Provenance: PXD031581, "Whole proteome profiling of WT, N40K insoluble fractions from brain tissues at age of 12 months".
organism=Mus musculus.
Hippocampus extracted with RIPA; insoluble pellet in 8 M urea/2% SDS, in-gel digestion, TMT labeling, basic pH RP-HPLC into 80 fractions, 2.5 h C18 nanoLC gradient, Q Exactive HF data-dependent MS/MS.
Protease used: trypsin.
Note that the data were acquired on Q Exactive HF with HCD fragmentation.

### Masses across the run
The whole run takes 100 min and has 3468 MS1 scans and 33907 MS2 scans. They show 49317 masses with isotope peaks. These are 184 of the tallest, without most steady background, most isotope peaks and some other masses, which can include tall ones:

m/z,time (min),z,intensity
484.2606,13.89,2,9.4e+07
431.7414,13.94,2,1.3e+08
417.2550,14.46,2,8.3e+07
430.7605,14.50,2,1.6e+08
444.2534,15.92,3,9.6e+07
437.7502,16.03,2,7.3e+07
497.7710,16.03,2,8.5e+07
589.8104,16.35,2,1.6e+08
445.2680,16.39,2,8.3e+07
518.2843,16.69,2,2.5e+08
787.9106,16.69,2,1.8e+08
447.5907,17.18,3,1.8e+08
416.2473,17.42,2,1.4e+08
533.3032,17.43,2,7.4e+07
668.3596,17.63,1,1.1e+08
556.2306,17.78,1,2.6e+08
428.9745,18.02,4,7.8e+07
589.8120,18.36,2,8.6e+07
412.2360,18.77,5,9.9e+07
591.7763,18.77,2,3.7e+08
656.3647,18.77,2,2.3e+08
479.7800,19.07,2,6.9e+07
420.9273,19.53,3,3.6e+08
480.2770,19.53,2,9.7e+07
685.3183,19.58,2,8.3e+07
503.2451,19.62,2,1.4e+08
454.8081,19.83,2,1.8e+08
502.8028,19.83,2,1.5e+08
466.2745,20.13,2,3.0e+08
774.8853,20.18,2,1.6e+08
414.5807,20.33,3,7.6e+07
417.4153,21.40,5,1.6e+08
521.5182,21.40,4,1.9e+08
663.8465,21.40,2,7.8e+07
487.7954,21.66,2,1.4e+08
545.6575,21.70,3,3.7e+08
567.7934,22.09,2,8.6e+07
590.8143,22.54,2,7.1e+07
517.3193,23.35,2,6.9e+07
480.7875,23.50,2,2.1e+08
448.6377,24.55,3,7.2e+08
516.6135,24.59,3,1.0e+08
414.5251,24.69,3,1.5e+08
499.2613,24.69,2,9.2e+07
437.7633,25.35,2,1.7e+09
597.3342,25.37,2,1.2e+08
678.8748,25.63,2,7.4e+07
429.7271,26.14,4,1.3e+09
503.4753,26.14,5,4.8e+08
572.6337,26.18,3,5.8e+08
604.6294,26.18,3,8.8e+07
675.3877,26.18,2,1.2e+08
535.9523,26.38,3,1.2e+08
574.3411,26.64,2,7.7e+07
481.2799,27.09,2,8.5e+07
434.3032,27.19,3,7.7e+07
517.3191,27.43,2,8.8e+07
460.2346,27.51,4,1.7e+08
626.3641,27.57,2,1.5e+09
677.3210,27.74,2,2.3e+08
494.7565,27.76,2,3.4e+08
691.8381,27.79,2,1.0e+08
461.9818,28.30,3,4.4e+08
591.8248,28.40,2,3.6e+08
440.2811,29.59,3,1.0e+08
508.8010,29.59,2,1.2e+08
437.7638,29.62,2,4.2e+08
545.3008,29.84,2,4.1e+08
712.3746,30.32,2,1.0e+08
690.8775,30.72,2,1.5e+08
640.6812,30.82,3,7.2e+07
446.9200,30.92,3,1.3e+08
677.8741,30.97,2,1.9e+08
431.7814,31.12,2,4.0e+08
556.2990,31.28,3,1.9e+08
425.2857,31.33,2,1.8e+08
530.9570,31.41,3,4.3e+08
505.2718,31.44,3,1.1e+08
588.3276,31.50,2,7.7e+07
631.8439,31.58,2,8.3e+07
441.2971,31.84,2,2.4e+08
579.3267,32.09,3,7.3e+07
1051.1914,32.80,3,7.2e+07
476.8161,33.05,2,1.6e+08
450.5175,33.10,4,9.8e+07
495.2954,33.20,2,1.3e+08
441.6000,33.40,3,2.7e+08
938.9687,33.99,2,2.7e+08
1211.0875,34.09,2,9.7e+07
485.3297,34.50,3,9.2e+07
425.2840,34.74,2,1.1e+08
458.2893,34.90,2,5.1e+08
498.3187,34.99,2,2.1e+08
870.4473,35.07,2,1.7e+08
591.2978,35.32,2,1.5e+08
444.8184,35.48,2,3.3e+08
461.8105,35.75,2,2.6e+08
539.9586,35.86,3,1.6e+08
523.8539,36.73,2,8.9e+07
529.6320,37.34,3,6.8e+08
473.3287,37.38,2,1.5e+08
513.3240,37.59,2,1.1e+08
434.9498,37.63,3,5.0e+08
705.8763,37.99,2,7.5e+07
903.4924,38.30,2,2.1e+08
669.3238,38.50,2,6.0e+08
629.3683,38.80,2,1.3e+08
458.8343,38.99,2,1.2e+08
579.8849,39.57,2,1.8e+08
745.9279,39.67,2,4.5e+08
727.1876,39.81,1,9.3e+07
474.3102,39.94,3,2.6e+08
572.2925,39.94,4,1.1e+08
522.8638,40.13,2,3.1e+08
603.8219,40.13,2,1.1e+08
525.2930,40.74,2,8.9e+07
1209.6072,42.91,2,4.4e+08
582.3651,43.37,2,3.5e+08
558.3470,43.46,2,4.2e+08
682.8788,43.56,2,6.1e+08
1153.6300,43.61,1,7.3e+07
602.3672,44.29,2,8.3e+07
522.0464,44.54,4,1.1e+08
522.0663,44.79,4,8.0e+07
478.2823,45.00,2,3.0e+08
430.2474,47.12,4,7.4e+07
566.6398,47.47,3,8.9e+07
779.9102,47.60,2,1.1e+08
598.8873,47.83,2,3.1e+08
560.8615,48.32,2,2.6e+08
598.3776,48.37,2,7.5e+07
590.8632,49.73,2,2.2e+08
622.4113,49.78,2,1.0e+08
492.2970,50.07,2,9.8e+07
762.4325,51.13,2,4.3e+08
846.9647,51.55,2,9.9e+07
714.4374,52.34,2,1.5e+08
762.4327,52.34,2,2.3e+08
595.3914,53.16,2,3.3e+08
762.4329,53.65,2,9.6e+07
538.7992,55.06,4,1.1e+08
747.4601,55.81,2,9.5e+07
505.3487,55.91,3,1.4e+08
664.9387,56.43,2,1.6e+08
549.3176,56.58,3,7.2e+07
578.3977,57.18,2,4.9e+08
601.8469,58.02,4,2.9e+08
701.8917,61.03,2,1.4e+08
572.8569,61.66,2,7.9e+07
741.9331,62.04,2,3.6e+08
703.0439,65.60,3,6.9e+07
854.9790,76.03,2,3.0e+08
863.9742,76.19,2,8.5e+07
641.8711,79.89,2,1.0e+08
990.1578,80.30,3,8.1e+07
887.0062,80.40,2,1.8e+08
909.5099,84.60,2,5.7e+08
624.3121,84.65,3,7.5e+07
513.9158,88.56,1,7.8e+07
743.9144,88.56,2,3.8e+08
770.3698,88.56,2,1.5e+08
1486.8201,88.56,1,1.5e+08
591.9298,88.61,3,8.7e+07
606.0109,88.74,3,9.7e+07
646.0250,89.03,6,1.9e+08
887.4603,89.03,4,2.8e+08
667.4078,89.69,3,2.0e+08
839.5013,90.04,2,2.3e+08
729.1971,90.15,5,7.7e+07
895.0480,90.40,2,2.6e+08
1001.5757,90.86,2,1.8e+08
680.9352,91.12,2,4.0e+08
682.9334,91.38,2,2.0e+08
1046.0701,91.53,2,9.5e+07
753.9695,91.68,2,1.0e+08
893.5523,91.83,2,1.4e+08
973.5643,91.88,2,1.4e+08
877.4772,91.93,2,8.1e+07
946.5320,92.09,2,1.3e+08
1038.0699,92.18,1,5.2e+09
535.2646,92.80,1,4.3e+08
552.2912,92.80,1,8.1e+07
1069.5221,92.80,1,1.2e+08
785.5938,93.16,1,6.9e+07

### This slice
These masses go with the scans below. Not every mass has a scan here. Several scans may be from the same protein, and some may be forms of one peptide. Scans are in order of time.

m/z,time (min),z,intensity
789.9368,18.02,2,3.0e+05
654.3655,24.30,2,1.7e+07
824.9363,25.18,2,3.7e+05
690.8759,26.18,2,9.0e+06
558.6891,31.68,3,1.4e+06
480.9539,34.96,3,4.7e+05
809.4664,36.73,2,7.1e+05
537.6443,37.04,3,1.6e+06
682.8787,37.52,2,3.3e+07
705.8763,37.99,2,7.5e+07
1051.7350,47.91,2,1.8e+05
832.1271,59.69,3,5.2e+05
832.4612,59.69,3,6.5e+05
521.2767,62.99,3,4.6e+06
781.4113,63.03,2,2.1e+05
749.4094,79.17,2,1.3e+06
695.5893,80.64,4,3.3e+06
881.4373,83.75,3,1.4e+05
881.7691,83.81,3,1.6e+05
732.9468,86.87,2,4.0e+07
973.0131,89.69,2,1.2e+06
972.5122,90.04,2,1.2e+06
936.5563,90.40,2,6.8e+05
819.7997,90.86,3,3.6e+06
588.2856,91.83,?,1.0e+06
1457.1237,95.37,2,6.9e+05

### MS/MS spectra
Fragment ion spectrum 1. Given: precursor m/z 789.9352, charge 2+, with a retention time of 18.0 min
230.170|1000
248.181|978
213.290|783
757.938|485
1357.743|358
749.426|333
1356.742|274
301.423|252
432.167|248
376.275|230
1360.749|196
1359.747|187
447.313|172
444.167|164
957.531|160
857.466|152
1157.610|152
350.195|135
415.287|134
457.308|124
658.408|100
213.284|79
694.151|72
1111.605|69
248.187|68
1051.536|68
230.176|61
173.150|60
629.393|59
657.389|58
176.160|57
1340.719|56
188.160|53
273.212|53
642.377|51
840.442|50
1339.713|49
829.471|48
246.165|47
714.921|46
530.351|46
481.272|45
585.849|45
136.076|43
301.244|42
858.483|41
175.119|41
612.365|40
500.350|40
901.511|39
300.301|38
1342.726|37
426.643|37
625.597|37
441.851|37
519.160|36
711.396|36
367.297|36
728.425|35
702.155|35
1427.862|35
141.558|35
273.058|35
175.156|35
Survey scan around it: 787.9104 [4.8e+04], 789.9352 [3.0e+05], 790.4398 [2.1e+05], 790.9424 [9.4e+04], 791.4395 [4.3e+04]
Matched peaks:
376.275,y1 +K[+229.1629]
447.313,y2 +A
1051.536,y7
457.308,b2 +[+229.1629]-AR
657.389,b4 +AE
728.425,b5 +A
857.466,b6 +E
530.351,y3-CH4SO
658.408,y4-CH4SO
858.483,y6-CH4SO
711.396,b5-NH3
840.442,b6-NH3
273.212,a1
500.350,a3
629.393,a4
829.471,a6
757.938,precursor-CH4SO 2+
230.170,whole tag
Likeliest peptide: [+229.1629]-ARAEAEQM[+15.9949]AK[+229.1629]
Est. probability: 90%
Other candidates: -
Source protein: Flotillin-1 (Flot1, O08917)

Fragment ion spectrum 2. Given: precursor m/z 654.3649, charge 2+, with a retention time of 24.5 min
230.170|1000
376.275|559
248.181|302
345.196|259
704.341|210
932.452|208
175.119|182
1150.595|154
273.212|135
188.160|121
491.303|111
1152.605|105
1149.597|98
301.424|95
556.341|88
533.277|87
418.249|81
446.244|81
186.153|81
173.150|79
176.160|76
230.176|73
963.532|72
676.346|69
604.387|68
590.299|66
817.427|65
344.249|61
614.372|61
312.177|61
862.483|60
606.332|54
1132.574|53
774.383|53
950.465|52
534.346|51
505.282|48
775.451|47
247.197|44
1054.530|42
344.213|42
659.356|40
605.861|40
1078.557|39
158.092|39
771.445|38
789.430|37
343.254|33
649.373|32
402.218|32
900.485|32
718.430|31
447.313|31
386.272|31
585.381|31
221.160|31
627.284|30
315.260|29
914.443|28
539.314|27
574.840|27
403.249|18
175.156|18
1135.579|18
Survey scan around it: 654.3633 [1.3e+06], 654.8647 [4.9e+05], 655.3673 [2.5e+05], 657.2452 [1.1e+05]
Matched peaks:
376.275,y1 +K[+229.1629]
491.303,y2 +D
604.387,y3 +L
718.430,y4 +N
775.451,y5 +G
862.483,y6 +S
963.532,y7 +T
345.196,b1 +[+229.1629]-D
446.244,b2 +T
533.277,b3 +S
590.299,b4 +G
704.341,b5 +N
817.427,b6 +L
932.452,b7 +D
914.443,b7-H2O
418.249,a2
505.282,a3
676.346,a5
789.430,a6
230.170,whole tag
Likeliest peptide: [+229.1629]-DTSGNLDK[+229.1629]
Est. probability: 99%
Other candidates: -
Source protein: Dedicator of cytokinesis protein 9 (Dock9, Q8BIK4)

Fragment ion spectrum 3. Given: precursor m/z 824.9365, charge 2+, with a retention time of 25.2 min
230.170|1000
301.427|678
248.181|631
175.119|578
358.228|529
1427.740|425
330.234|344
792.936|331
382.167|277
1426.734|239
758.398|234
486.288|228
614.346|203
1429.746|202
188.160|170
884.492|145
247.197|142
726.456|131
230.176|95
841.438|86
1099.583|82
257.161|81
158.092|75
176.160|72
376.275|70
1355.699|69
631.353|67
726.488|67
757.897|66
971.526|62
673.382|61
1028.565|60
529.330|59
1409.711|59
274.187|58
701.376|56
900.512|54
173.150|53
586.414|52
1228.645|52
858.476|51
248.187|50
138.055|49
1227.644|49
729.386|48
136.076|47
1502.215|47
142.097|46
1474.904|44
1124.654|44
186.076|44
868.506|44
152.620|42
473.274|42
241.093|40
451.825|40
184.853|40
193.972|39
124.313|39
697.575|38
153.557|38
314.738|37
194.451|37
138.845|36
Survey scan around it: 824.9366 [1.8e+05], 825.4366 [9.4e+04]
Matched peaks:
175.119,y1 +R
274.187,y2 +V
631.353,y6
358.228,b1 +[+229.1629]-Q
486.288,b2 +Q
614.346,b3 +Q
701.376,b4 +S
758.398,b5 +G
158.092,y1-NH3
257.161,y2-NH3
884.492,y9-CH4SO
971.526,y10-CH4SO
1099.583,y11-CH4SO
1227.644,y12-CH4SO
841.438,b6-CH4SO
330.234,a1
673.382,a4
792.936,precursor-CH4SO 2+
230.170,whole tag
1228.645,y12-CH4SO 13C
Likeliest peptide: [+229.1629]-QQQSGM[+15.9949]LGNSVVR
Est. probability: 99%
Other candidates: -
Source protein: Dedicator of cytokinesis protein 9 (Dock9, Q8BIK4)

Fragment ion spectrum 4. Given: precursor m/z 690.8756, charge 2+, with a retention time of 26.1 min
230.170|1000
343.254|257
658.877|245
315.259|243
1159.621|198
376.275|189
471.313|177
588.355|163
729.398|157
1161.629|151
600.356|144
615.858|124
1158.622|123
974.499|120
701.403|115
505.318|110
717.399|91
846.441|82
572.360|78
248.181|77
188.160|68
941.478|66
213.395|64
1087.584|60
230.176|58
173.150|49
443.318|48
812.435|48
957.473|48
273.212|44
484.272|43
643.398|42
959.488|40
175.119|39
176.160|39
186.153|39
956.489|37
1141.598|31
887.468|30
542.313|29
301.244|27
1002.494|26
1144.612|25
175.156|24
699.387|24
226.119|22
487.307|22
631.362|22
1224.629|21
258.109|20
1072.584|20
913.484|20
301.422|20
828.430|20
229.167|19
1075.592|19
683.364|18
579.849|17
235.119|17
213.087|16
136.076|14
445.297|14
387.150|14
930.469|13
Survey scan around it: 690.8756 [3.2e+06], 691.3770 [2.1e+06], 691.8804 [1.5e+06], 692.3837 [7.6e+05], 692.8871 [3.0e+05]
Matched peaks:
376.275,y1 +K[+229.1629]
505.318,y2 +E
343.254,b1 +[+229.1629]-I
471.313,b2 +Q
600.356,b3 +E
729.398,b4 +E
487.307,y2-H2O
588.355,y3-CH4SO
717.399,y4-CH4SO
846.441,y5-CH4SO
974.499,y6-CH4SO
812.435,b5-CH4SO
941.478,b6-CH4SO
315.259,a1
443.318,a2
572.360,a3
701.403,a4
658.877,precursor-CH4SO 2+
387.150,QEE internal
230.170,whole tag
Likeliest peptide: [+229.1629]-IQEEM[+15.9949]EK[+229.1629]
Est. probability: 99%
Other candidates: -
Source protein: Unconventional myosin-VI (Myo6, Q64331)

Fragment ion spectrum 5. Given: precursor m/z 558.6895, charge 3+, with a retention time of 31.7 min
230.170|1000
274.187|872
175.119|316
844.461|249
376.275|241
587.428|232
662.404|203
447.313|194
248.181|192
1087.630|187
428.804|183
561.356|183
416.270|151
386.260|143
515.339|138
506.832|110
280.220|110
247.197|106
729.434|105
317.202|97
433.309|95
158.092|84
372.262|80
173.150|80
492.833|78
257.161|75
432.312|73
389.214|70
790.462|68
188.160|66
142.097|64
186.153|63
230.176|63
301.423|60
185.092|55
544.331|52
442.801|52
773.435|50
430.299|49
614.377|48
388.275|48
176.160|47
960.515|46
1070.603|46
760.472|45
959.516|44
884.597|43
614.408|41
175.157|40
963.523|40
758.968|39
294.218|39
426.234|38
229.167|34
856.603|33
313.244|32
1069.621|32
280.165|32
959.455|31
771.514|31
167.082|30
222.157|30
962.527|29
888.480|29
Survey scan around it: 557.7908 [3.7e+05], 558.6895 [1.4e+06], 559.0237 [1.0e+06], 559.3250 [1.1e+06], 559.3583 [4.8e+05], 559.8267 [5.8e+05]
Matched peaks:
376.275,y1 +K[+229.1629]
447.313,y2 +A
561.356,y3 +N
662.404,y4 +T
790.462,y5 +Q
1087.630,y8 +PSL
587.428,b1 +[+229.1629]-K[+229.1629]
294.218,b1 2+
771.514,b3 +PS
386.260,b3 2+
884.597,b4 +L
442.801,b4 2+
506.832,b5 2+ +Q
614.377,b7 2+ +TN
544.331,y3-NH3
773.435,y5-NH3
1069.621,y8-H2O
1070.603,y8-NH3
856.603,a4
426.234,PSLQ internal
230.170,whole tag
Likeliest peptide: [+229.1629]-K[+229.1629]PSLQTNAK[+229.1629]
Est. probability: 99%
Other candidates: -
Source protein: Adenomatous polyposis coli protein (Apc, Q61315)

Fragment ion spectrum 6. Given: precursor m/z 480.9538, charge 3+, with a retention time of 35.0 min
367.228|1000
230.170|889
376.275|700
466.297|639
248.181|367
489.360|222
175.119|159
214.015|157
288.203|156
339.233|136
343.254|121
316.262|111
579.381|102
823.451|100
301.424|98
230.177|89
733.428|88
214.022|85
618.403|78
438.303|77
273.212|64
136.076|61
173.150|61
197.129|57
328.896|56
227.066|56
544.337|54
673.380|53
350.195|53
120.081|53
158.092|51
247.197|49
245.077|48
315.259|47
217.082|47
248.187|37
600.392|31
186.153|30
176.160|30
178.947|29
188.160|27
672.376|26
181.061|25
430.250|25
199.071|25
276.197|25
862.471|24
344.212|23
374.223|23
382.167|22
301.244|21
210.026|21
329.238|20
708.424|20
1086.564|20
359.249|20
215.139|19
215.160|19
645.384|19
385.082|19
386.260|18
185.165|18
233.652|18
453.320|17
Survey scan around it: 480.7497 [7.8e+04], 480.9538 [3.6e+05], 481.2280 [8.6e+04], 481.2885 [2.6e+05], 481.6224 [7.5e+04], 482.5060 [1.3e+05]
Matched peaks:
376.275,y1 +K[+229.1629]
489.360,y2 +I
618.403,y3 +E
733.428,y4 +D
862.471,y5 +E
367.228,b1 +[+229.1629]-H
466.297,b2 +V
233.652,b2 2+
579.381,b3 +I
708.424,b4 +E
823.451,b5 +D
359.249,y1-NH3
600.392,y3-H2O
339.233,a1
438.303,a2
217.082,ED-CO internal
227.066,ED-H2O internal
245.077,ED internal
230.170,whole tag
Likeliest peptide: [+229.1629]-HVIEDEIK[+229.1629]
Est. probability: 99%
Other candidates: -
Source protein: Adenomatous polyposis coli protein (Apc, Q61315)

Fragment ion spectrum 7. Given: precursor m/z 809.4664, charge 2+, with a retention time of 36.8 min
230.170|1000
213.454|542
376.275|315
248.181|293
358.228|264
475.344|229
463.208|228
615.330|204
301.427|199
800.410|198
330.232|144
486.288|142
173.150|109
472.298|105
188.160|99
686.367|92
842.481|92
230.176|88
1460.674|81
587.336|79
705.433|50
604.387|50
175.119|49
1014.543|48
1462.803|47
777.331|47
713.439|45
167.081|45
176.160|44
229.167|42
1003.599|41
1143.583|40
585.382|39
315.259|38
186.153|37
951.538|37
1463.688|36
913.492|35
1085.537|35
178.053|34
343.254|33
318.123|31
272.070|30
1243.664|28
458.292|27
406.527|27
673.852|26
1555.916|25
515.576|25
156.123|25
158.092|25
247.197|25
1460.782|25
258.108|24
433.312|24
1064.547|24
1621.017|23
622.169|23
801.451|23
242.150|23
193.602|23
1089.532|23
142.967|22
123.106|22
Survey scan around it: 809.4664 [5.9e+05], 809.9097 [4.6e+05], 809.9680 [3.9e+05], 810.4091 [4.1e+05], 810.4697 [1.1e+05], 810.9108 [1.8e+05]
Matched peaks:
376.275,y1 +K[+229.1629]
475.344,y2 +V
604.387,y3 +E
705.433,y4 +T
1003.599,y7 +ANL
358.228,b1 +[+229.1629]-Q
486.288,b2 +Q
615.330,b3 +E
686.367,b4 +A
800.410,b5 +N
913.492,b6 +L
1014.543,b7 +T
1143.583,b8 +E
1243.664,y9-NH3
330.232,a1
458.292,a2
587.336,a3
230.170,whole tag
Likeliest peptide: [+229.1629]-QQEANLTEVK[+229.1629]
Est. probability: 99%
Other candidates: -
Source protein: RIB43A-like with coiled-coils protein 1 (Ribc1, Q9D0B8)
Probable co-eluting peptide: [+229.1629]-LELQEAQDQC[+57.0215]R (2+, m/z 809.91): y1 175.119, y3 463.208, b2 472.298, b3 585.382, b4 713.439, y6 777.331, b5 842.481

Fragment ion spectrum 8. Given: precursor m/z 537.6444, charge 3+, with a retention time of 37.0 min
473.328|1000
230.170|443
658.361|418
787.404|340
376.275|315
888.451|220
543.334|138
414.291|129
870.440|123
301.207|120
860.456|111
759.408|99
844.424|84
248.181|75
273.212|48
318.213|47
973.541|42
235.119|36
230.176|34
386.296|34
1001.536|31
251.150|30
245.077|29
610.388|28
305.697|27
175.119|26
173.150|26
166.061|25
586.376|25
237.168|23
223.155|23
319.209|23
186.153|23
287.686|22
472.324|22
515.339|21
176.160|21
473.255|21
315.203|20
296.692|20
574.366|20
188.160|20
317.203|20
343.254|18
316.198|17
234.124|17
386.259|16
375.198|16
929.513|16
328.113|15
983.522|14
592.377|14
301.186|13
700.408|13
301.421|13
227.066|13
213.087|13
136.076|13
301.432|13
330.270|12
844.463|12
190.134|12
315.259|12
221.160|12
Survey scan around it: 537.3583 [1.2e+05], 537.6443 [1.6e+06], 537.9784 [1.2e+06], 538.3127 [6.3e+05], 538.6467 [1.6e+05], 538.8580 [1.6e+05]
Matched peaks:
376.275,y1 +K[+229.1629]
473.328,y2 +P
237.168,y2 2+
610.388,y3 +H
305.697,y3 2+
301.207,b1 +[+229.1629]-A
414.291,b2 +L
543.334,b3 +E
658.361,b4 +D
787.404,b5 +E
888.451,b6 +T
1001.536,b7 +L
592.377,y3-H2O
870.440,b6-H2O
983.522,b7-H2O
273.212,a1
386.296,a2
515.339,a3
759.408,a5
860.456,a6
973.541,a7
223.155,LH-CO internal
227.066,ED-H2O internal
235.119,HP internal
245.077,ED internal
251.150,LH internal
230.170,whole tag
Likeliest peptide: [+229.1629]-ALEDETLHPK[+229.1629]
Est. probability: 99%
Other candidates: -
Source protein: Centrosomal protein of 78 kDa (Cep78, Q6IRU7)

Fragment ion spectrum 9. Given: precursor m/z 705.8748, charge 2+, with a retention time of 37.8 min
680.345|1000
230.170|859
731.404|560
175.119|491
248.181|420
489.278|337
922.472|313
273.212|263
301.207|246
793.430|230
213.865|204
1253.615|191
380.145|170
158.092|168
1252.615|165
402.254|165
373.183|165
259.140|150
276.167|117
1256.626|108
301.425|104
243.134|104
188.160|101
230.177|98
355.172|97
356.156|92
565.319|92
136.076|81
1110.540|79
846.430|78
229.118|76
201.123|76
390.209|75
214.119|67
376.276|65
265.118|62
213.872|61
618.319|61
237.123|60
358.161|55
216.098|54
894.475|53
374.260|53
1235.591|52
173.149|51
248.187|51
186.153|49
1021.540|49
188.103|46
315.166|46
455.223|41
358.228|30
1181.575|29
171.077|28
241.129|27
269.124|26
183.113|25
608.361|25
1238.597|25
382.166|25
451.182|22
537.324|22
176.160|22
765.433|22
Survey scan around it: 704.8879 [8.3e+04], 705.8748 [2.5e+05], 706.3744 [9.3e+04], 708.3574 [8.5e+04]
Matched peaks:
175.119,y1 +R
276.167,y2 +T
390.209,y3 +N
489.278,y4 +V
618.319,y5 +E
731.404,y6 +I
846.430,y7 +D
1110.540,y9 +TY
301.207,b1 +[+229.1629]-A
402.254,b2 +T
565.319,b3 +Y
680.345,b4 +D
793.430,b5 +I
922.472,b6 +E
1021.540,b7 +V
158.092,y1-NH3
259.140,y2-NH3
373.183,y3-NH3
273.212,a1
374.260,a2
537.324,a3
765.433,a5
894.475,a6
188.103,NT-CO internal
201.123,DI-CO internal
214.119,VN internal
216.098,NT internal
229.118,DI internal
237.123,TY-CO internal
243.134,IE internal
265.118,TY internal
315.166,VNT internal
358.161,DIE internal
380.145,TYD internal
136.076,imm(Y)
230.170,whole tag
Likeliest peptide: [+229.1629]-ATYDIEVNTR
Est. probability: 99%
Other candidates: -
Source protein: Flotillin-1 (Flot1, O08917)

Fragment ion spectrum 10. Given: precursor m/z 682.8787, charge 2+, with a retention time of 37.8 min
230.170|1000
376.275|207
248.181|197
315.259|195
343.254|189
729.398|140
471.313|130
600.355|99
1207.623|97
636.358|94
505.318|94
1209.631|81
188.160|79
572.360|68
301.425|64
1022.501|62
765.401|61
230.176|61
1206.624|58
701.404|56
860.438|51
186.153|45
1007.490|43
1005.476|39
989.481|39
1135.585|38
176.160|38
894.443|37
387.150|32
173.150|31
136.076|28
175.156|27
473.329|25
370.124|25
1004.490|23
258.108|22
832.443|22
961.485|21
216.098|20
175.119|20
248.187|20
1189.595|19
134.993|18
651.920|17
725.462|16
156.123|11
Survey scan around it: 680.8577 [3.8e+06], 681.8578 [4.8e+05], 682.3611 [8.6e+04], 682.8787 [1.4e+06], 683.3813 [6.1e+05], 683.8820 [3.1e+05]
Against scan 4, this peptide measures about 15.99 Da lighter. The peaks in common include scan 4's b1, b2, b3, b4, y1 and y2.
Matched peaks:
376.275,y1 +K[+229.1629]
505.318,y2 +E
636.358,y3 +M
765.401,y4 +E
894.443,y5 +E
1022.501,y6 +Q
343.254,b1 +[+229.1629]-I
471.313,b2 +Q
600.355,b3 +E
729.398,b4 +E
860.438,b5 +M
989.481,b6 +E
1004.490,y6-H2O
1005.476,y6-NH3
315.259,a1
572.360,a3
701.404,a4
832.443,a5
961.485,a6
258.108,QE internal
387.150,QEE internal
230.170,whole tag
Likeliest peptide: [+229.1629]-IQEEMEK[+229.1629]
Est. probability: 99%
Other candidates: -
Source protein: Unconventional myosin-VI (Myo6, Q64331)

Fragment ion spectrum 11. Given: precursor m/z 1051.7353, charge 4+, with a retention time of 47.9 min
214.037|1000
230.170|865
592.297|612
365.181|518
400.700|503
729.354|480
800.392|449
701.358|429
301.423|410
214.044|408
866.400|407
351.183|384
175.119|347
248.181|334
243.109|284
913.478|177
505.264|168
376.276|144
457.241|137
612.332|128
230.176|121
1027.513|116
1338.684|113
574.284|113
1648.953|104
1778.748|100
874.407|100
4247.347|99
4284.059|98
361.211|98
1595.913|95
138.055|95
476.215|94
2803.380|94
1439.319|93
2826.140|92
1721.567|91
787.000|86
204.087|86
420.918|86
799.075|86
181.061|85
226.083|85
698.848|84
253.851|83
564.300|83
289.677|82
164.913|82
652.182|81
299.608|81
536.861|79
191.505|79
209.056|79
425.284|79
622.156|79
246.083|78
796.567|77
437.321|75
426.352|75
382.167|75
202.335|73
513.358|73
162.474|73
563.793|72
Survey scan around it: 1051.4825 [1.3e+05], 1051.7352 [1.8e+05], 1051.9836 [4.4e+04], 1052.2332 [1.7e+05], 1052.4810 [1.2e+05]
Matched peaks:
175.119,y1 +R
866.400,y7
612.332,y8 2+ +K[+229.1629]
1338.684,y9 +D
361.211,b1 +[+229.1629]-M
505.264,b3 +GS
592.297,b4 +S
729.354,b5 +H
365.181,b5 2+
800.392,b6 +A
400.700,b6 2+
913.478,b7 +I
457.241,b7 2+
1027.513,b8 +N
574.284,b4-H2O
564.300,a4
701.358,a5
476.215,PTNY internal
230.170,whole tag
Likeliest peptide: [+229.1629]-MGSSHAINQNVNQSLC[+57.0215]QEDDYEDDK[+229.1629]PTNYSER at M+1
Est. probability: 80%
Other candidates: other (prob. 20%)
Source protein: Adenomatous polyposis coli protein (Apc, Q61315), if the peptide is right

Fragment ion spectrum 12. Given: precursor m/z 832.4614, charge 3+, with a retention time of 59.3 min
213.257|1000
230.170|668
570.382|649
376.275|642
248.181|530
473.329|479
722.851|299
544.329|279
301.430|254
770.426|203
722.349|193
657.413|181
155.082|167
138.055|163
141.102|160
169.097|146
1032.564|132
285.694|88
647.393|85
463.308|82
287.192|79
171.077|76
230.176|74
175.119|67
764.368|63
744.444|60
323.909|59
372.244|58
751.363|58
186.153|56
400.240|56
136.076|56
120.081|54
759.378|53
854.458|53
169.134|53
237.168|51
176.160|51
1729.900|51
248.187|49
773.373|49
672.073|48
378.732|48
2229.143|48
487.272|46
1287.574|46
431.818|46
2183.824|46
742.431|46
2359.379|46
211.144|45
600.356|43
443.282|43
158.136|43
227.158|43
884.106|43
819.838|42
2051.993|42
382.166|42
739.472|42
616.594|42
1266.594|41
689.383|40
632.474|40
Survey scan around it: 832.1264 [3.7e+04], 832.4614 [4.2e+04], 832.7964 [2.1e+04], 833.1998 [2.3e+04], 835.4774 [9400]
Matched peaks:
376.275,y1 +K[+229.1629]
473.329,y2 +P
237.168,y2 2+
570.382,y3 +P
285.694,y3 2+
287.192,b1 +[+229.1629]-G
487.272,b3 +AE
600.356,b4 +L
378.732,b5 2+ +R
722.349,b11 2+
854.458,b6-NH3
230.170,whole tag
722.851,b11 2+ 13C
Likeliest peptide: [+229.1629]-GAELRDAEEQDTVLPAPPK[+229.1629] at M+1
Est. probability: 90%
Other candidates: -
Source protein: Centriole, cilia and spindle-associated protein (Ccsap, Q8QZT2)

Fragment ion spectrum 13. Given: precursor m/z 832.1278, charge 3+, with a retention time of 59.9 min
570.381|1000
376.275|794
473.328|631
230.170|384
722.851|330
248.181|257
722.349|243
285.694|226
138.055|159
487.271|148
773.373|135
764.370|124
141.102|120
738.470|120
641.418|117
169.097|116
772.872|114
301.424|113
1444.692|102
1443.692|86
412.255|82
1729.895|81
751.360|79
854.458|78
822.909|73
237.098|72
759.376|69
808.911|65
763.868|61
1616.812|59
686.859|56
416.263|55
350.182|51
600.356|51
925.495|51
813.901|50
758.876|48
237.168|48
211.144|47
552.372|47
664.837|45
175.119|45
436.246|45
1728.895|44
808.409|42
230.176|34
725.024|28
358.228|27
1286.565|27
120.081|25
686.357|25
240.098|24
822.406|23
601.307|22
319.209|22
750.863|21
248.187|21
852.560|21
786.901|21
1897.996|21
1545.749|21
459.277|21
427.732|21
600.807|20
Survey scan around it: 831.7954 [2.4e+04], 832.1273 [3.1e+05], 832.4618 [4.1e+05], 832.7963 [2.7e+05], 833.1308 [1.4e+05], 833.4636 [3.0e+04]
Matched peaks:
376.275,y1 +K[+229.1629]
473.328,y2 +P
237.168,y2 2+
570.381,y3 +P
285.694,y3 2+
641.418,y4 +A
738.470,y5 +P
358.228,b2 +[+229.1629]-GA
487.271,b3 +E
600.356,b4 +L
436.246,b6 2+ +RD
600.807,b9 2+ +AEE
664.837,b10 2+ +Q
1443.692,b11 +D
722.349,b11 2+
772.872,b12 2+ +T
822.406,b13 2+ +V
552.372,y3-H2O
854.458,b6-NH3
427.732,b6-NH3 2+
925.495,b7-NH3
763.868,b12-H2O 2+
813.901,b13-NH3 2+
459.277,a3
141.102,PA-CO internal
169.097,PA internal
211.144,LP internal
230.170,whole tag
601.307,b9 2+ 13C
722.851,b11 2+ 13C
773.373,b12 2+ 13C
1444.692,b11 13C
Likeliest peptide: [+229.1629]-GAELRDAEEQDTVLPAPPK[+229.1629]
Est. probability: 99%
Other candidates: -
Source protein: Centriole, cilia and spindle-associated protein (Ccsap, Q8QZT2)

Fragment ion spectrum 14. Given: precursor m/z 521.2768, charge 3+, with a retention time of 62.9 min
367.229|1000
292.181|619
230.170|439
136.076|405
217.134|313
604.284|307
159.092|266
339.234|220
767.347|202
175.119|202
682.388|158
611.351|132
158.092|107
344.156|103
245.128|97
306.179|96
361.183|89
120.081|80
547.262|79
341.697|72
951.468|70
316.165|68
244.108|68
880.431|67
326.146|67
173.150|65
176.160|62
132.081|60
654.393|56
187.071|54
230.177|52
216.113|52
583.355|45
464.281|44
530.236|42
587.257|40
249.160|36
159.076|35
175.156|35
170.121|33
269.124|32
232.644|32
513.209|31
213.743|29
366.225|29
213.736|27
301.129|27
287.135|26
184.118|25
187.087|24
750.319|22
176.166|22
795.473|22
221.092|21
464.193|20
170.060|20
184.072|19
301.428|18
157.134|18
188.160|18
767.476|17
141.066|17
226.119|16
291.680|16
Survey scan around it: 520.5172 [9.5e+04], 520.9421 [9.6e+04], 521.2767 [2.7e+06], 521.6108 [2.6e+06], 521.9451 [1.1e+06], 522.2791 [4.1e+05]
Matched peaks:
175.119,y1 +R
361.183,y3 +GE
547.262,y4 +W
604.284,y5 +G
767.347,y6 +Y
880.431,y7 +L
951.468,y8 +A
367.229,b1 +[+229.1629]-H
184.118,b1 2+
464.281,b2 +P
232.644,b2 2+
611.351,b3 +F
306.179,b3 2+
682.388,b4 +A
341.697,b4 2+
795.473,b5 +L
158.092,y1-NH3
287.135,y2-NH3
344.156,y3-NH3
530.236,y4-NH3
587.257,y5-NH3
750.319,y6-NH3
339.234,a1
583.355,a3
654.393,a4
767.476,a5
159.076,GE-CO internal
187.071,GE internal
216.113,GW-CO internal
217.134,PF-CO internal
221.092,YG internal
244.108,GW internal
245.128,PF internal
301.129,GWG internal
316.165,PFA internal
464.193,YGWG internal
120.081,imm(F)
136.076,imm(Y)
159.092,imm(W)
230.170,whole tag
Likeliest peptide: [+229.1629]-HPFALYGWGER
Est. probability: 99%
Other candidates: -
Source protein: Centriole, cilia and spindle-associated protein (Ccsap, Q8QZT2)

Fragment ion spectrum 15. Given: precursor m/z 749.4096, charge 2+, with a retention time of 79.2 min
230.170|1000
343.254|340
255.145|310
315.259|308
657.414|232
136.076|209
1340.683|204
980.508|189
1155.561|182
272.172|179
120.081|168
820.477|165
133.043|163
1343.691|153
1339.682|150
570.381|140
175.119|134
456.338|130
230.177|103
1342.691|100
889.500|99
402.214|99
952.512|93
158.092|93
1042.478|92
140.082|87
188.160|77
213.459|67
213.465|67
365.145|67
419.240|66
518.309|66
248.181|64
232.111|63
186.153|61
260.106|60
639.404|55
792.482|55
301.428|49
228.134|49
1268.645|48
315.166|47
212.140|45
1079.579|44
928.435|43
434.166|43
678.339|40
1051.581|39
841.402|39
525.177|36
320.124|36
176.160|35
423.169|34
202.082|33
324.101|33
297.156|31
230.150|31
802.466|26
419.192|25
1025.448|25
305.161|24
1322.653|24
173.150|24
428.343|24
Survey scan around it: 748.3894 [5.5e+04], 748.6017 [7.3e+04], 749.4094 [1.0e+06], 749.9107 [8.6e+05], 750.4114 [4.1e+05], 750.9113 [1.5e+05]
Matched peaks:
175.119,y1 +R
272.172,y2 +P
419.240,y3 +F
518.309,y4 +V
678.339,y5 +C[+57.0215]
841.402,y6 +Y
928.435,y7 +S
1042.478,y8 +N
1155.561,y9 +I
343.254,b1 +[+229.1629]-I
456.338,b2 +I
570.381,b3 +N
657.414,b4 +S
820.477,b5 +Y
980.508,b6 +C[+57.0215]
1079.579,b7 +V
158.092,y1-NH3
255.145,y2-NH3
402.214,y3-NH3
1025.448,y8-NH3
639.404,b4-H2O
802.466,b5-H2O
315.259,a1
428.343,a2
792.482,a5
952.512,a6
1051.581,a7
202.082,NS internal
228.134,IN internal
232.111,C[+57.0215]V-CO internal
260.106,C[+57.0215]V internal
297.156,INS-H2O internal
315.166,INS internal
324.101,YC[+57.0215] internal
365.145,NSY internal
423.169,YC[+57.0215]V internal
525.177,NSYC[+57.0215] internal
120.081,imm(F)
133.043,imm(C(cam))
136.076,imm(Y)
230.170,whole tag
Likeliest peptide: [+229.1629]-IINSYC[+57.0215]VFPR
Est. probability: 99%
Other candidates: -
Source protein: Disabled homolog 2-interacting protein (Dab2ip, Q3UHC7)

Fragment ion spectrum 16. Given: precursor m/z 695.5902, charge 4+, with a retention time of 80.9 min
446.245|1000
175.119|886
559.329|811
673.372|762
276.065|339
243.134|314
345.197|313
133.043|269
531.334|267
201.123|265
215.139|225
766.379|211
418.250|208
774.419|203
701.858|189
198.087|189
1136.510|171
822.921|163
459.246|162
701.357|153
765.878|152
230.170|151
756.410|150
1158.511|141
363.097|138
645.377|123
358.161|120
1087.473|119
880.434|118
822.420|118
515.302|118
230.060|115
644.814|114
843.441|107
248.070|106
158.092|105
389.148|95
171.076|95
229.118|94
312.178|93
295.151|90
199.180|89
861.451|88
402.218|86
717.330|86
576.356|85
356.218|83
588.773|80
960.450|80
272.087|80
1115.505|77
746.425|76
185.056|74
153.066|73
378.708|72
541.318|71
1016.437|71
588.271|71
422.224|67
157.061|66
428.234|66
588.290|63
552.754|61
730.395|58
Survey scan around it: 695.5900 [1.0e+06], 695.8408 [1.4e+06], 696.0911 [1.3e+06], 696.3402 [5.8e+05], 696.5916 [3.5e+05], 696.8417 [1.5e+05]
Matched peaks:
175.119,y1 +R
312.178,y2 +H
459.246,y3 +F
588.290,y4 +E
717.330,y5 +E
552.754,y8 2+ +AC[+57.0215]R
588.271,y9 2+ +A
644.814,y10 2+ +L
701.357,y11 2+ +L
765.878,y12 2+ +E
822.420,y13 2+ +I
345.197,b1 +[+229.1629]-D
446.245,b2 +T
559.329,b3 +I
673.372,b4 +N
774.419,b5 +T
861.451,b6 +S
1136.510,b8 +C[+57.0215]D
158.092,y1-NH3
295.151,y2-NH3
1016.437,y7-NH3
1087.473,y8-NH3
1158.511,y9-NH3
428.234,b2-H2O
541.318,b3-H2O
756.410,b5-H2O
843.441,b6-H2O
418.250,a2
531.334,a3
645.377,a4
746.425,a5
201.123,DI-CO internal
215.139,TI internal
229.118,DI internal
230.060,SC[+57.0215]-H2O internal
243.134,IE internal
248.070,SC[+57.0215] internal
276.065,C[+57.0215]D internal
356.218,IEL internal
358.161,DIE internal
363.097,SC[+57.0215]D internal
389.148,C[+57.0215]DI internal
133.043,imm(C(cam))
230.170,whole tag
588.773,y9 2+ 13C
701.858,y11 2+ 13C
766.379,y12 2+ 13C
822.921,y13 2+ 13C
Likeliest peptide: [+229.1629]-DTINTSC[+57.0215]DIELLAAC[+57.0215]REEFHR
Est. probability: 99%
Other candidates: -
Source protein: Unconventional myosin-VI (Myo6, Q64331)

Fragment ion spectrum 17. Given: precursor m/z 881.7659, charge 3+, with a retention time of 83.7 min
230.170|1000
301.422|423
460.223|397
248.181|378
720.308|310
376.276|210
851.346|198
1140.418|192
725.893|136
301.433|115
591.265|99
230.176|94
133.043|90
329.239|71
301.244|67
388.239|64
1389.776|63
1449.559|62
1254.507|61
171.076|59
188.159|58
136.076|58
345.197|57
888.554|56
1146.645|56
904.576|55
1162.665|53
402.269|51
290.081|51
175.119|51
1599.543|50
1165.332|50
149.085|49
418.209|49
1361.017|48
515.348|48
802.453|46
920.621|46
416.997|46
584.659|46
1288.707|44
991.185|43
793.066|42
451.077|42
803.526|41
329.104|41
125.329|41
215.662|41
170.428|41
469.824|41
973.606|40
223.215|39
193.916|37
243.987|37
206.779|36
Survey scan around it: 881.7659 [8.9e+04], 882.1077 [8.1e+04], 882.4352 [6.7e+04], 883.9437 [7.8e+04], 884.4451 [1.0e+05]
Matched peaks:
376.276,y1 +K[+229.1629]
803.526,y5
402.269,y5 2+
904.576,y6 +T
1162.665,y8 +EE
1389.776,y10 +NL
345.197,b1 +[+229.1629]-D
460.223,b2 +D
591.265,b3 +M
720.308,b4 +E
851.346,b5 +M
1140.418,b7 +C[+57.0215]E
515.348,y2-NH3
133.043,imm(C(cam))
230.170,whole tag
Likeliest peptide: [+229.1629]-DDMEMC[+57.0215]ELNLEETGLTRK[+229.1629] at M+1
Est. probability: 80%
Other candidates: [+229.1629]-DDMEMC[+57.0215]ELN[+0.9840]LEETGLTRK[+229.1629] (prob. 20%)
Source protein: Unconventional myosin-VI (Myo6, Q64331)

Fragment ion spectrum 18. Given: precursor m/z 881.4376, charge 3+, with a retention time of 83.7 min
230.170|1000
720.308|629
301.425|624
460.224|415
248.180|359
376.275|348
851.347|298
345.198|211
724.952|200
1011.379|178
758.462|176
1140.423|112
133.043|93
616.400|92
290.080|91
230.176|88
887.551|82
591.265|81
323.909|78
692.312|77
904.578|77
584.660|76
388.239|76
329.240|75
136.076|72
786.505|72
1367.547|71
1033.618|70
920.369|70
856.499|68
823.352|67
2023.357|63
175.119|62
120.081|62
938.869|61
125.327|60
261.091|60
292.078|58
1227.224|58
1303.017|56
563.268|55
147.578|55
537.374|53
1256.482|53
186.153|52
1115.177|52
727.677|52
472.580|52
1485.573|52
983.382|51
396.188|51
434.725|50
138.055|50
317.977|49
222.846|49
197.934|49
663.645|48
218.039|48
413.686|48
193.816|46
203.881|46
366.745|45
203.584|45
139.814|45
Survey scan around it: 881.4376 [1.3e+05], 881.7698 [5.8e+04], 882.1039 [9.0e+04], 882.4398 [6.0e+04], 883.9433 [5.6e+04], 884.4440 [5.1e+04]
Matched peaks:
376.275,y1 +K[+229.1629]
904.578,y6
1033.618,y7 +E
345.198,b1 +[+229.1629]-D
460.224,b2 +D
591.265,b3 +M
720.308,b4 +E
851.347,b5 +M
1011.379,b6 +C[+57.0215]
1140.423,b7 +E
1367.547,b9 +LN
616.400,y3-NH3
786.505,y5-NH3
887.551,y6-NH3
563.268,a3
692.312,a4
823.352,a5
983.382,a6
133.043,imm(C(cam))
230.170,whole tag
Likeliest peptide: [+229.1629]-DDMEMC[+57.0215]ELNLEETGLTRK[+229.1629]
Est. probability: 99%
Other candidates: -
Source protein: Unconventional myosin-VI (Myo6, Q64331)

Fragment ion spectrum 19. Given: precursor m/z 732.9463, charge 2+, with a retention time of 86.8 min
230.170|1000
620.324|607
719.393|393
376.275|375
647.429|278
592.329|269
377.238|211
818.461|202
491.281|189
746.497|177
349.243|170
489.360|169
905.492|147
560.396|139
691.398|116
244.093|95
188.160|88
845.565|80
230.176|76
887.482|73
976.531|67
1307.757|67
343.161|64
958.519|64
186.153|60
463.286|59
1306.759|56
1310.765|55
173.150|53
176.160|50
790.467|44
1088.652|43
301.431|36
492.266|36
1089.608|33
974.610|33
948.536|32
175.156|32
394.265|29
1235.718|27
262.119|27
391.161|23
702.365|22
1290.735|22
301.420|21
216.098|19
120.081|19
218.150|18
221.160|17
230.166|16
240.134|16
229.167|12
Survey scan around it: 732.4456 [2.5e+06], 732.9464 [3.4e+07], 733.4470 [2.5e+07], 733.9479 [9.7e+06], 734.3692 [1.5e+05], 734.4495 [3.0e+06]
Matched peaks:
376.275,y1 +K[+229.1629]
489.360,y2 +L
560.396,y3 +A
647.429,y4 +S
746.497,y5 +V
845.565,y6 +V
974.610,y7 +E
1088.652,y8 +N
377.238,b1 +[+229.1629]-F
491.281,b2 +N
620.324,b3 +E
719.393,b4 +V
818.461,b5 +V
905.492,b6 +S
976.531,b7 +A
1089.608,b8 +L
702.365,b4-NH3
887.482,b6-H2O
958.519,b7-H2O
349.243,a1
463.286,a2
592.329,a3
691.398,a4
790.467,a5
948.536,a7
216.098,NE-CO internal
244.093,NE internal
343.161,NEV internal
120.081,imm(F)
230.170,whole tag
Likeliest peptide: [+229.1629]-FNEVVSALK[+229.1629]
Est. probability: 99%
Other candidates: -
Source protein: Unconventional myosin-VI (Myo6, Q64331)

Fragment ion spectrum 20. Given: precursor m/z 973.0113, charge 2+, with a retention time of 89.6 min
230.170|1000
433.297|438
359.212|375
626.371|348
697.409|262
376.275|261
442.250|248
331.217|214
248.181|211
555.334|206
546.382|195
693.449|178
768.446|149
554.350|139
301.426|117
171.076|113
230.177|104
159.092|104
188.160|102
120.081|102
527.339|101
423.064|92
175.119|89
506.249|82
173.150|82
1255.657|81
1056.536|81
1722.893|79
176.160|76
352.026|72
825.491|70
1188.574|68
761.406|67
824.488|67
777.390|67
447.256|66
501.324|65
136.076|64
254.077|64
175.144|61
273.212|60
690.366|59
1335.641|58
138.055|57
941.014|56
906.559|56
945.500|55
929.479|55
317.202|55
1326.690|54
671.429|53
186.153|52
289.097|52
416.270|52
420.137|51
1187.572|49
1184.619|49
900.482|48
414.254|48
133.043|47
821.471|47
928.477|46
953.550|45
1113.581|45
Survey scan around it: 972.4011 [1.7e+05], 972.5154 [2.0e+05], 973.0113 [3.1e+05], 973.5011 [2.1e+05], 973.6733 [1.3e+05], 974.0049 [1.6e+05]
Matched peaks:
376.275,y1 +K[+229.1629]
433.297,y2 +G
546.382,y3 +L
693.449,y4 +F
824.488,y5 +M
1326.690,y10
359.212,b1 +[+229.1629]-E
506.249,b2 +M[+15.9949]
690.366,b4 +LA
761.406,b5 +A
416.270,y2-NH3
442.250,b2-CH4SO
555.334,b3-CH4SO
626.371,b4-CH4SO
697.409,b5-CH4SO
768.446,b6-CH4SO
928.477,b7-CH4SO
331.217,a1
120.081,imm(F)
133.043,imm(C(cam))
230.170,whole tag
825.491,y5 13C
Likeliest peptide: [+229.1629]-EM[+15.9949]LAAAC[+57.0215]Q[+0.9840]MFLGK[+229.1629]
Est. probability: 70%
Other candidates: [+229.1629]-EM[+15.9949]LAAAC[+57.0215]QMFLGK[+229.1629] at M+1 (prob. 25%)
Source protein: Flotillin-1 (Flot1, O08917)

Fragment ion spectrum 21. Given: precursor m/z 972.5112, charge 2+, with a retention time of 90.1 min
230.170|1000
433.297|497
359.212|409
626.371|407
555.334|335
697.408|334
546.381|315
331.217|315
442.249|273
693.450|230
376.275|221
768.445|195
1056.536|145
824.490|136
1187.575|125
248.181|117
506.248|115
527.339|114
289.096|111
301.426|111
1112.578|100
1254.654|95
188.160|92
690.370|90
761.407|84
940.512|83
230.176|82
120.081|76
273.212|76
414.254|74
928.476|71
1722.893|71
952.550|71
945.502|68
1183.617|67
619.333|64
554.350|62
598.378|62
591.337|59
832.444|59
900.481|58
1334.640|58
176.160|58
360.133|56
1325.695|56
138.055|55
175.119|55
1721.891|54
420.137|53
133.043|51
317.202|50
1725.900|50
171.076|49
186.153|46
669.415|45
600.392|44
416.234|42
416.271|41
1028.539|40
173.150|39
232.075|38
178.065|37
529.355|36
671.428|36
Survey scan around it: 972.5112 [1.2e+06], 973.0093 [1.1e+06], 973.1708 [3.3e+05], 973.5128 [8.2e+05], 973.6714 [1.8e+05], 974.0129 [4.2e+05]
Matched peaks:
376.275,y1 +K[+229.1629]
433.297,y2 +G
546.381,y3 +L
693.450,y4 +F
824.490,y5 +M
952.550,y6 +Q
1112.578,y7 +C[+57.0215]
1183.617,y8 +A
1254.654,y9 +A
1325.695,y10 +A
359.212,b1 +[+229.1629]-E
506.248,b2 +M[+15.9949]
619.333,b3 +L
690.370,b4 +A
761.407,b5 +A
832.444,b6 +A
416.271,y2-NH3
529.355,y3-NH3
442.249,b2-CH4SO
555.334,b3-CH4SO
626.371,b4-CH4SO
697.408,b5-CH4SO
768.445,b6-CH4SO
928.476,b7-CH4SO
1056.536,b8-CH4SO
1187.575,b9-CH4SO
1334.640,b10-CH4SO
331.217,a1
591.337,a3
940.512,precursor-CH4SO 2+
360.133,AC[+57.0215]Q internal
420.137,C[+57.0215]QM internal
120.081,imm(F)
133.043,imm(C(cam))
230.170,whole tag
Likeliest peptide: [+229.1629]-EM[+15.9949]LAAAC[+57.0215]QMFLGK[+229.1629]
Est. probability: 99%
Other candidates: -
Source protein: Flotillin-1 (Flot1, O08917)

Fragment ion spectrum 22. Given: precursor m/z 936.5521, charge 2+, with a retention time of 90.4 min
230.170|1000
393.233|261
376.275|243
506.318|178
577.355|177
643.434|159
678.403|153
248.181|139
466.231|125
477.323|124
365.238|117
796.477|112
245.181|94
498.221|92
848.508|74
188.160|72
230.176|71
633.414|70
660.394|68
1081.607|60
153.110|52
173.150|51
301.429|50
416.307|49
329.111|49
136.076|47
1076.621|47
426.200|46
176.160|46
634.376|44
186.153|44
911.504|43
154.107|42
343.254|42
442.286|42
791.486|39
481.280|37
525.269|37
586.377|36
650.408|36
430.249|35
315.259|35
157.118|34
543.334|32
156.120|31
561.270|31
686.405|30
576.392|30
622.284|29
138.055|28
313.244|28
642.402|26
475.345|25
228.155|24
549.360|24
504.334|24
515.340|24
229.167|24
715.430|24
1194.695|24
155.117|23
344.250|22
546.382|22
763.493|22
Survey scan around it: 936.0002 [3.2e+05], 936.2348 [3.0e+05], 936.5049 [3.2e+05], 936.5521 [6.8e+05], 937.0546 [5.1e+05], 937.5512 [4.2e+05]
Matched peaks:
376.275,y1 +K[+229.1629]
477.323,y2 +T
576.392,y3 +V
633.414,y4 +G
796.477,y5 +Y
911.504,y6 +D
1081.607,y8 +GI
1194.695,y9 +I
393.233,b1 +[+229.1629]-Y
506.318,b2 +L
577.355,b3 +A
678.403,b4 +T
791.486,b5 +I
848.508,b6 +G
1076.621,b8 +ID
660.394,b4-H2O
365.238,a1
549.360,a3
650.408,a4
763.493,a5
136.076,imm(Y)
230.170,whole tag
Likeliest peptide: [+229.1629]-YLATIGIDYGVTK[+229.1629]
Est. probability: 99%
Other candidates: -
Source protein: DnaJ homolog subfamily C member 27 (Dnajc27, Q8CFP6)

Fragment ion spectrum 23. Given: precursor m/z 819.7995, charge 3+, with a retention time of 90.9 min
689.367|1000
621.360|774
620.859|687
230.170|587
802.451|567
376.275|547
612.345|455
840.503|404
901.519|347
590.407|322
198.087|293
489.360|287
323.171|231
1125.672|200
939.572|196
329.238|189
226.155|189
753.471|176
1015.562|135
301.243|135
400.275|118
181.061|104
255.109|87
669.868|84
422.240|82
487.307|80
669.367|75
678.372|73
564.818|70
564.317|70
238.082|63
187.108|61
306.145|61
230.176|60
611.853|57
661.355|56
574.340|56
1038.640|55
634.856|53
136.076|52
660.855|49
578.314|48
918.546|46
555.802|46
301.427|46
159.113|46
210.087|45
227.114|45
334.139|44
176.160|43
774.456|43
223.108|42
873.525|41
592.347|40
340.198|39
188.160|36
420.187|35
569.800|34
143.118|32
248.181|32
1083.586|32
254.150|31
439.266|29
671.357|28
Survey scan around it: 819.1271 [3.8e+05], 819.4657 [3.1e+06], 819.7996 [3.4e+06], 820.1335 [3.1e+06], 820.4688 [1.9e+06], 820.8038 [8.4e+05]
Matched peaks:
376.275,y1 +K[+229.1629]
489.360,y2 +L
590.407,y3 +T
753.471,y4 +Y
840.503,y5 +S
939.572,y6 +V
1038.640,y7 +V
1125.672,y8 +S
329.238,b1 +[+229.1629]-V
400.275,b2 +A
487.307,b3 +S
574.340,b4 +S
689.367,b5 +D
802.451,b6 +L
901.519,b7 +V
1015.562,b8 +N
671.357,b5-H2O
301.243,a1
774.456,a6
873.525,a7
159.113,SV-CO internal
187.108,SV internal
136.076,imm(Y)
230.170,whole tag
Likeliest peptide: [+229.1629]-VASSDLVNM[+15.9949]GISVVSYTLK[+229.1629]
Est. probability: 99%
Other candidates: -
Source protein: Flotillin-1 (Flot1, O08917)

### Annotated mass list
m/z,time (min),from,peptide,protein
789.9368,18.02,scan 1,[+229.1629]-ARAEAEQM[+15.9949]AK[+229.1629],Flot1
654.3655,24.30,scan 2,[+229.1629]-DTSGNLDK[+229.1629],Dock9
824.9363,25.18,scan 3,[+229.1629]-QQQSGM[+15.9949]LGNSVVR,Dock9
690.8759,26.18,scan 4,[+229.1629]-IQEEM[+15.9949]EK[+229.1629],Myo6
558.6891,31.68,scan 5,[+229.1629]-K[+229.1629]PSLQTNAK[+229.1629],Apc
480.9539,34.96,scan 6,[+229.1629]-HVIEDEIK[+229.1629],Apc
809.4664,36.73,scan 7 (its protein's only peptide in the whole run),[+229.1629]-QQEANLTEVK[+229.1629],Ribc1 (rests on one peptide)
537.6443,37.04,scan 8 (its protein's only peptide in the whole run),[+229.1629]-ALEDETLHPK[+229.1629],Cep78 (rests on one peptide)
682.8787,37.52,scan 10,[+229.1629]-IQEEMEK[+229.1629],Myo6
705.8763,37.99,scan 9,[+229.1629]-ATYDIEVNTR,Flot1
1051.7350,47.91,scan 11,[+229.1629]-MGSSHAINQNVNQSLC[+57.0215]QEDDYEDDK[+229.1629]PTNYSER at M+1 (uncertain),"Apc, if the peptide is right"
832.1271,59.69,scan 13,[+229.1629]-GAELRDAEEQDTVLPAPPK[+229.1629],Ccsap
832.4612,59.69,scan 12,[+229.1629]-GAELRDAEEQDTVLPAPPK[+229.1629] at M+1,Ccsap
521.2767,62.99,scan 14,[+229.1629]-HPFALYGWGER,Ccsap
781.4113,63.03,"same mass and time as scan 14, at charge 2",[+229.1629]-HPFALYGWGER,Ccsap
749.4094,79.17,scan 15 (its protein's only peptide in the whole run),[+229.1629]-IINSYC[+57.0215]VFPR,Dab2ip (rests on one peptide)
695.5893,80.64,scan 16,[+229.1629]-DTINTSC[+57.0215]DIELLAAC[+57.0215]REEFHR,Myo6
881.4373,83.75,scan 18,[+229.1629]-DDMEMC[+57.0215]ELNLEETGLTRK[+229.1629],Myo6
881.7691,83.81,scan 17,[+229.1629]-DDMEMC[+57.0215]ELNLEETGLTRK[+229.1629] at M+1 (uncertain),Myo6
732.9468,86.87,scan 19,[+229.1629]-FNEVVSALK[+229.1629],Myo6
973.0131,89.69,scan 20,[+229.1629]-EM[+15.9949]LAAAC[+57.0215]Q[+0.9840]MFLGK[+229.1629] (uncertain),Flot1
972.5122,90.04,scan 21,[+229.1629]-EM[+15.9949]LAAAC[+57.0215]QMFLGK[+229.1629],Flot1
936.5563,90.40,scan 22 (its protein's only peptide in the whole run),[+229.1629]-YLATIGIDYGVTK[+229.1629],Dnajc27 (rests on one peptide)
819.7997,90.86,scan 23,[+229.1629]-VASSDLVNM[+15.9949]GISVVSYTLK[+229.1629],Flot1
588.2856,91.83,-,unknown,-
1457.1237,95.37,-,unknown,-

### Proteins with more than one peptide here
- Scans 1, 9, 20, 21 and 23: 4 peptides of Flotillin-1 (Flot1, O08917). These scans cover residues 79-91, 134-152, 221-230 and 331-340 of its 428 residues.
- Scans 2 and 3: 2 peptides of Dedicator of cytokinesis protein 9 (Dock9, Q8BIK4). These scans cover residues 544-551 and 1288-1300 of its 2055 residues.
- Scans 4, 10, 16, 17, 18 and 19: 4 peptides of Unconventional myosin-VI (Myo6, Q64331). These scans cover residues 853-861, 929-935, 1064-1084 and 1199-1216 of its 1262 residues.
- Scans 5 and 6: 2 peptides of Adenomatous polyposis coli protein (Apc, Q61315). These scans cover residues 1052-1059 and 1811-1819 of its 2845 residues. Scan 11 may belong here too.
- Scans 12, 13 and 14: 2 peptides of Centriole, cilia and spindle-associated protein (Ccsap, Q8QZT2). These scans cover residues 91-109 and 164-174 of its 252 residues.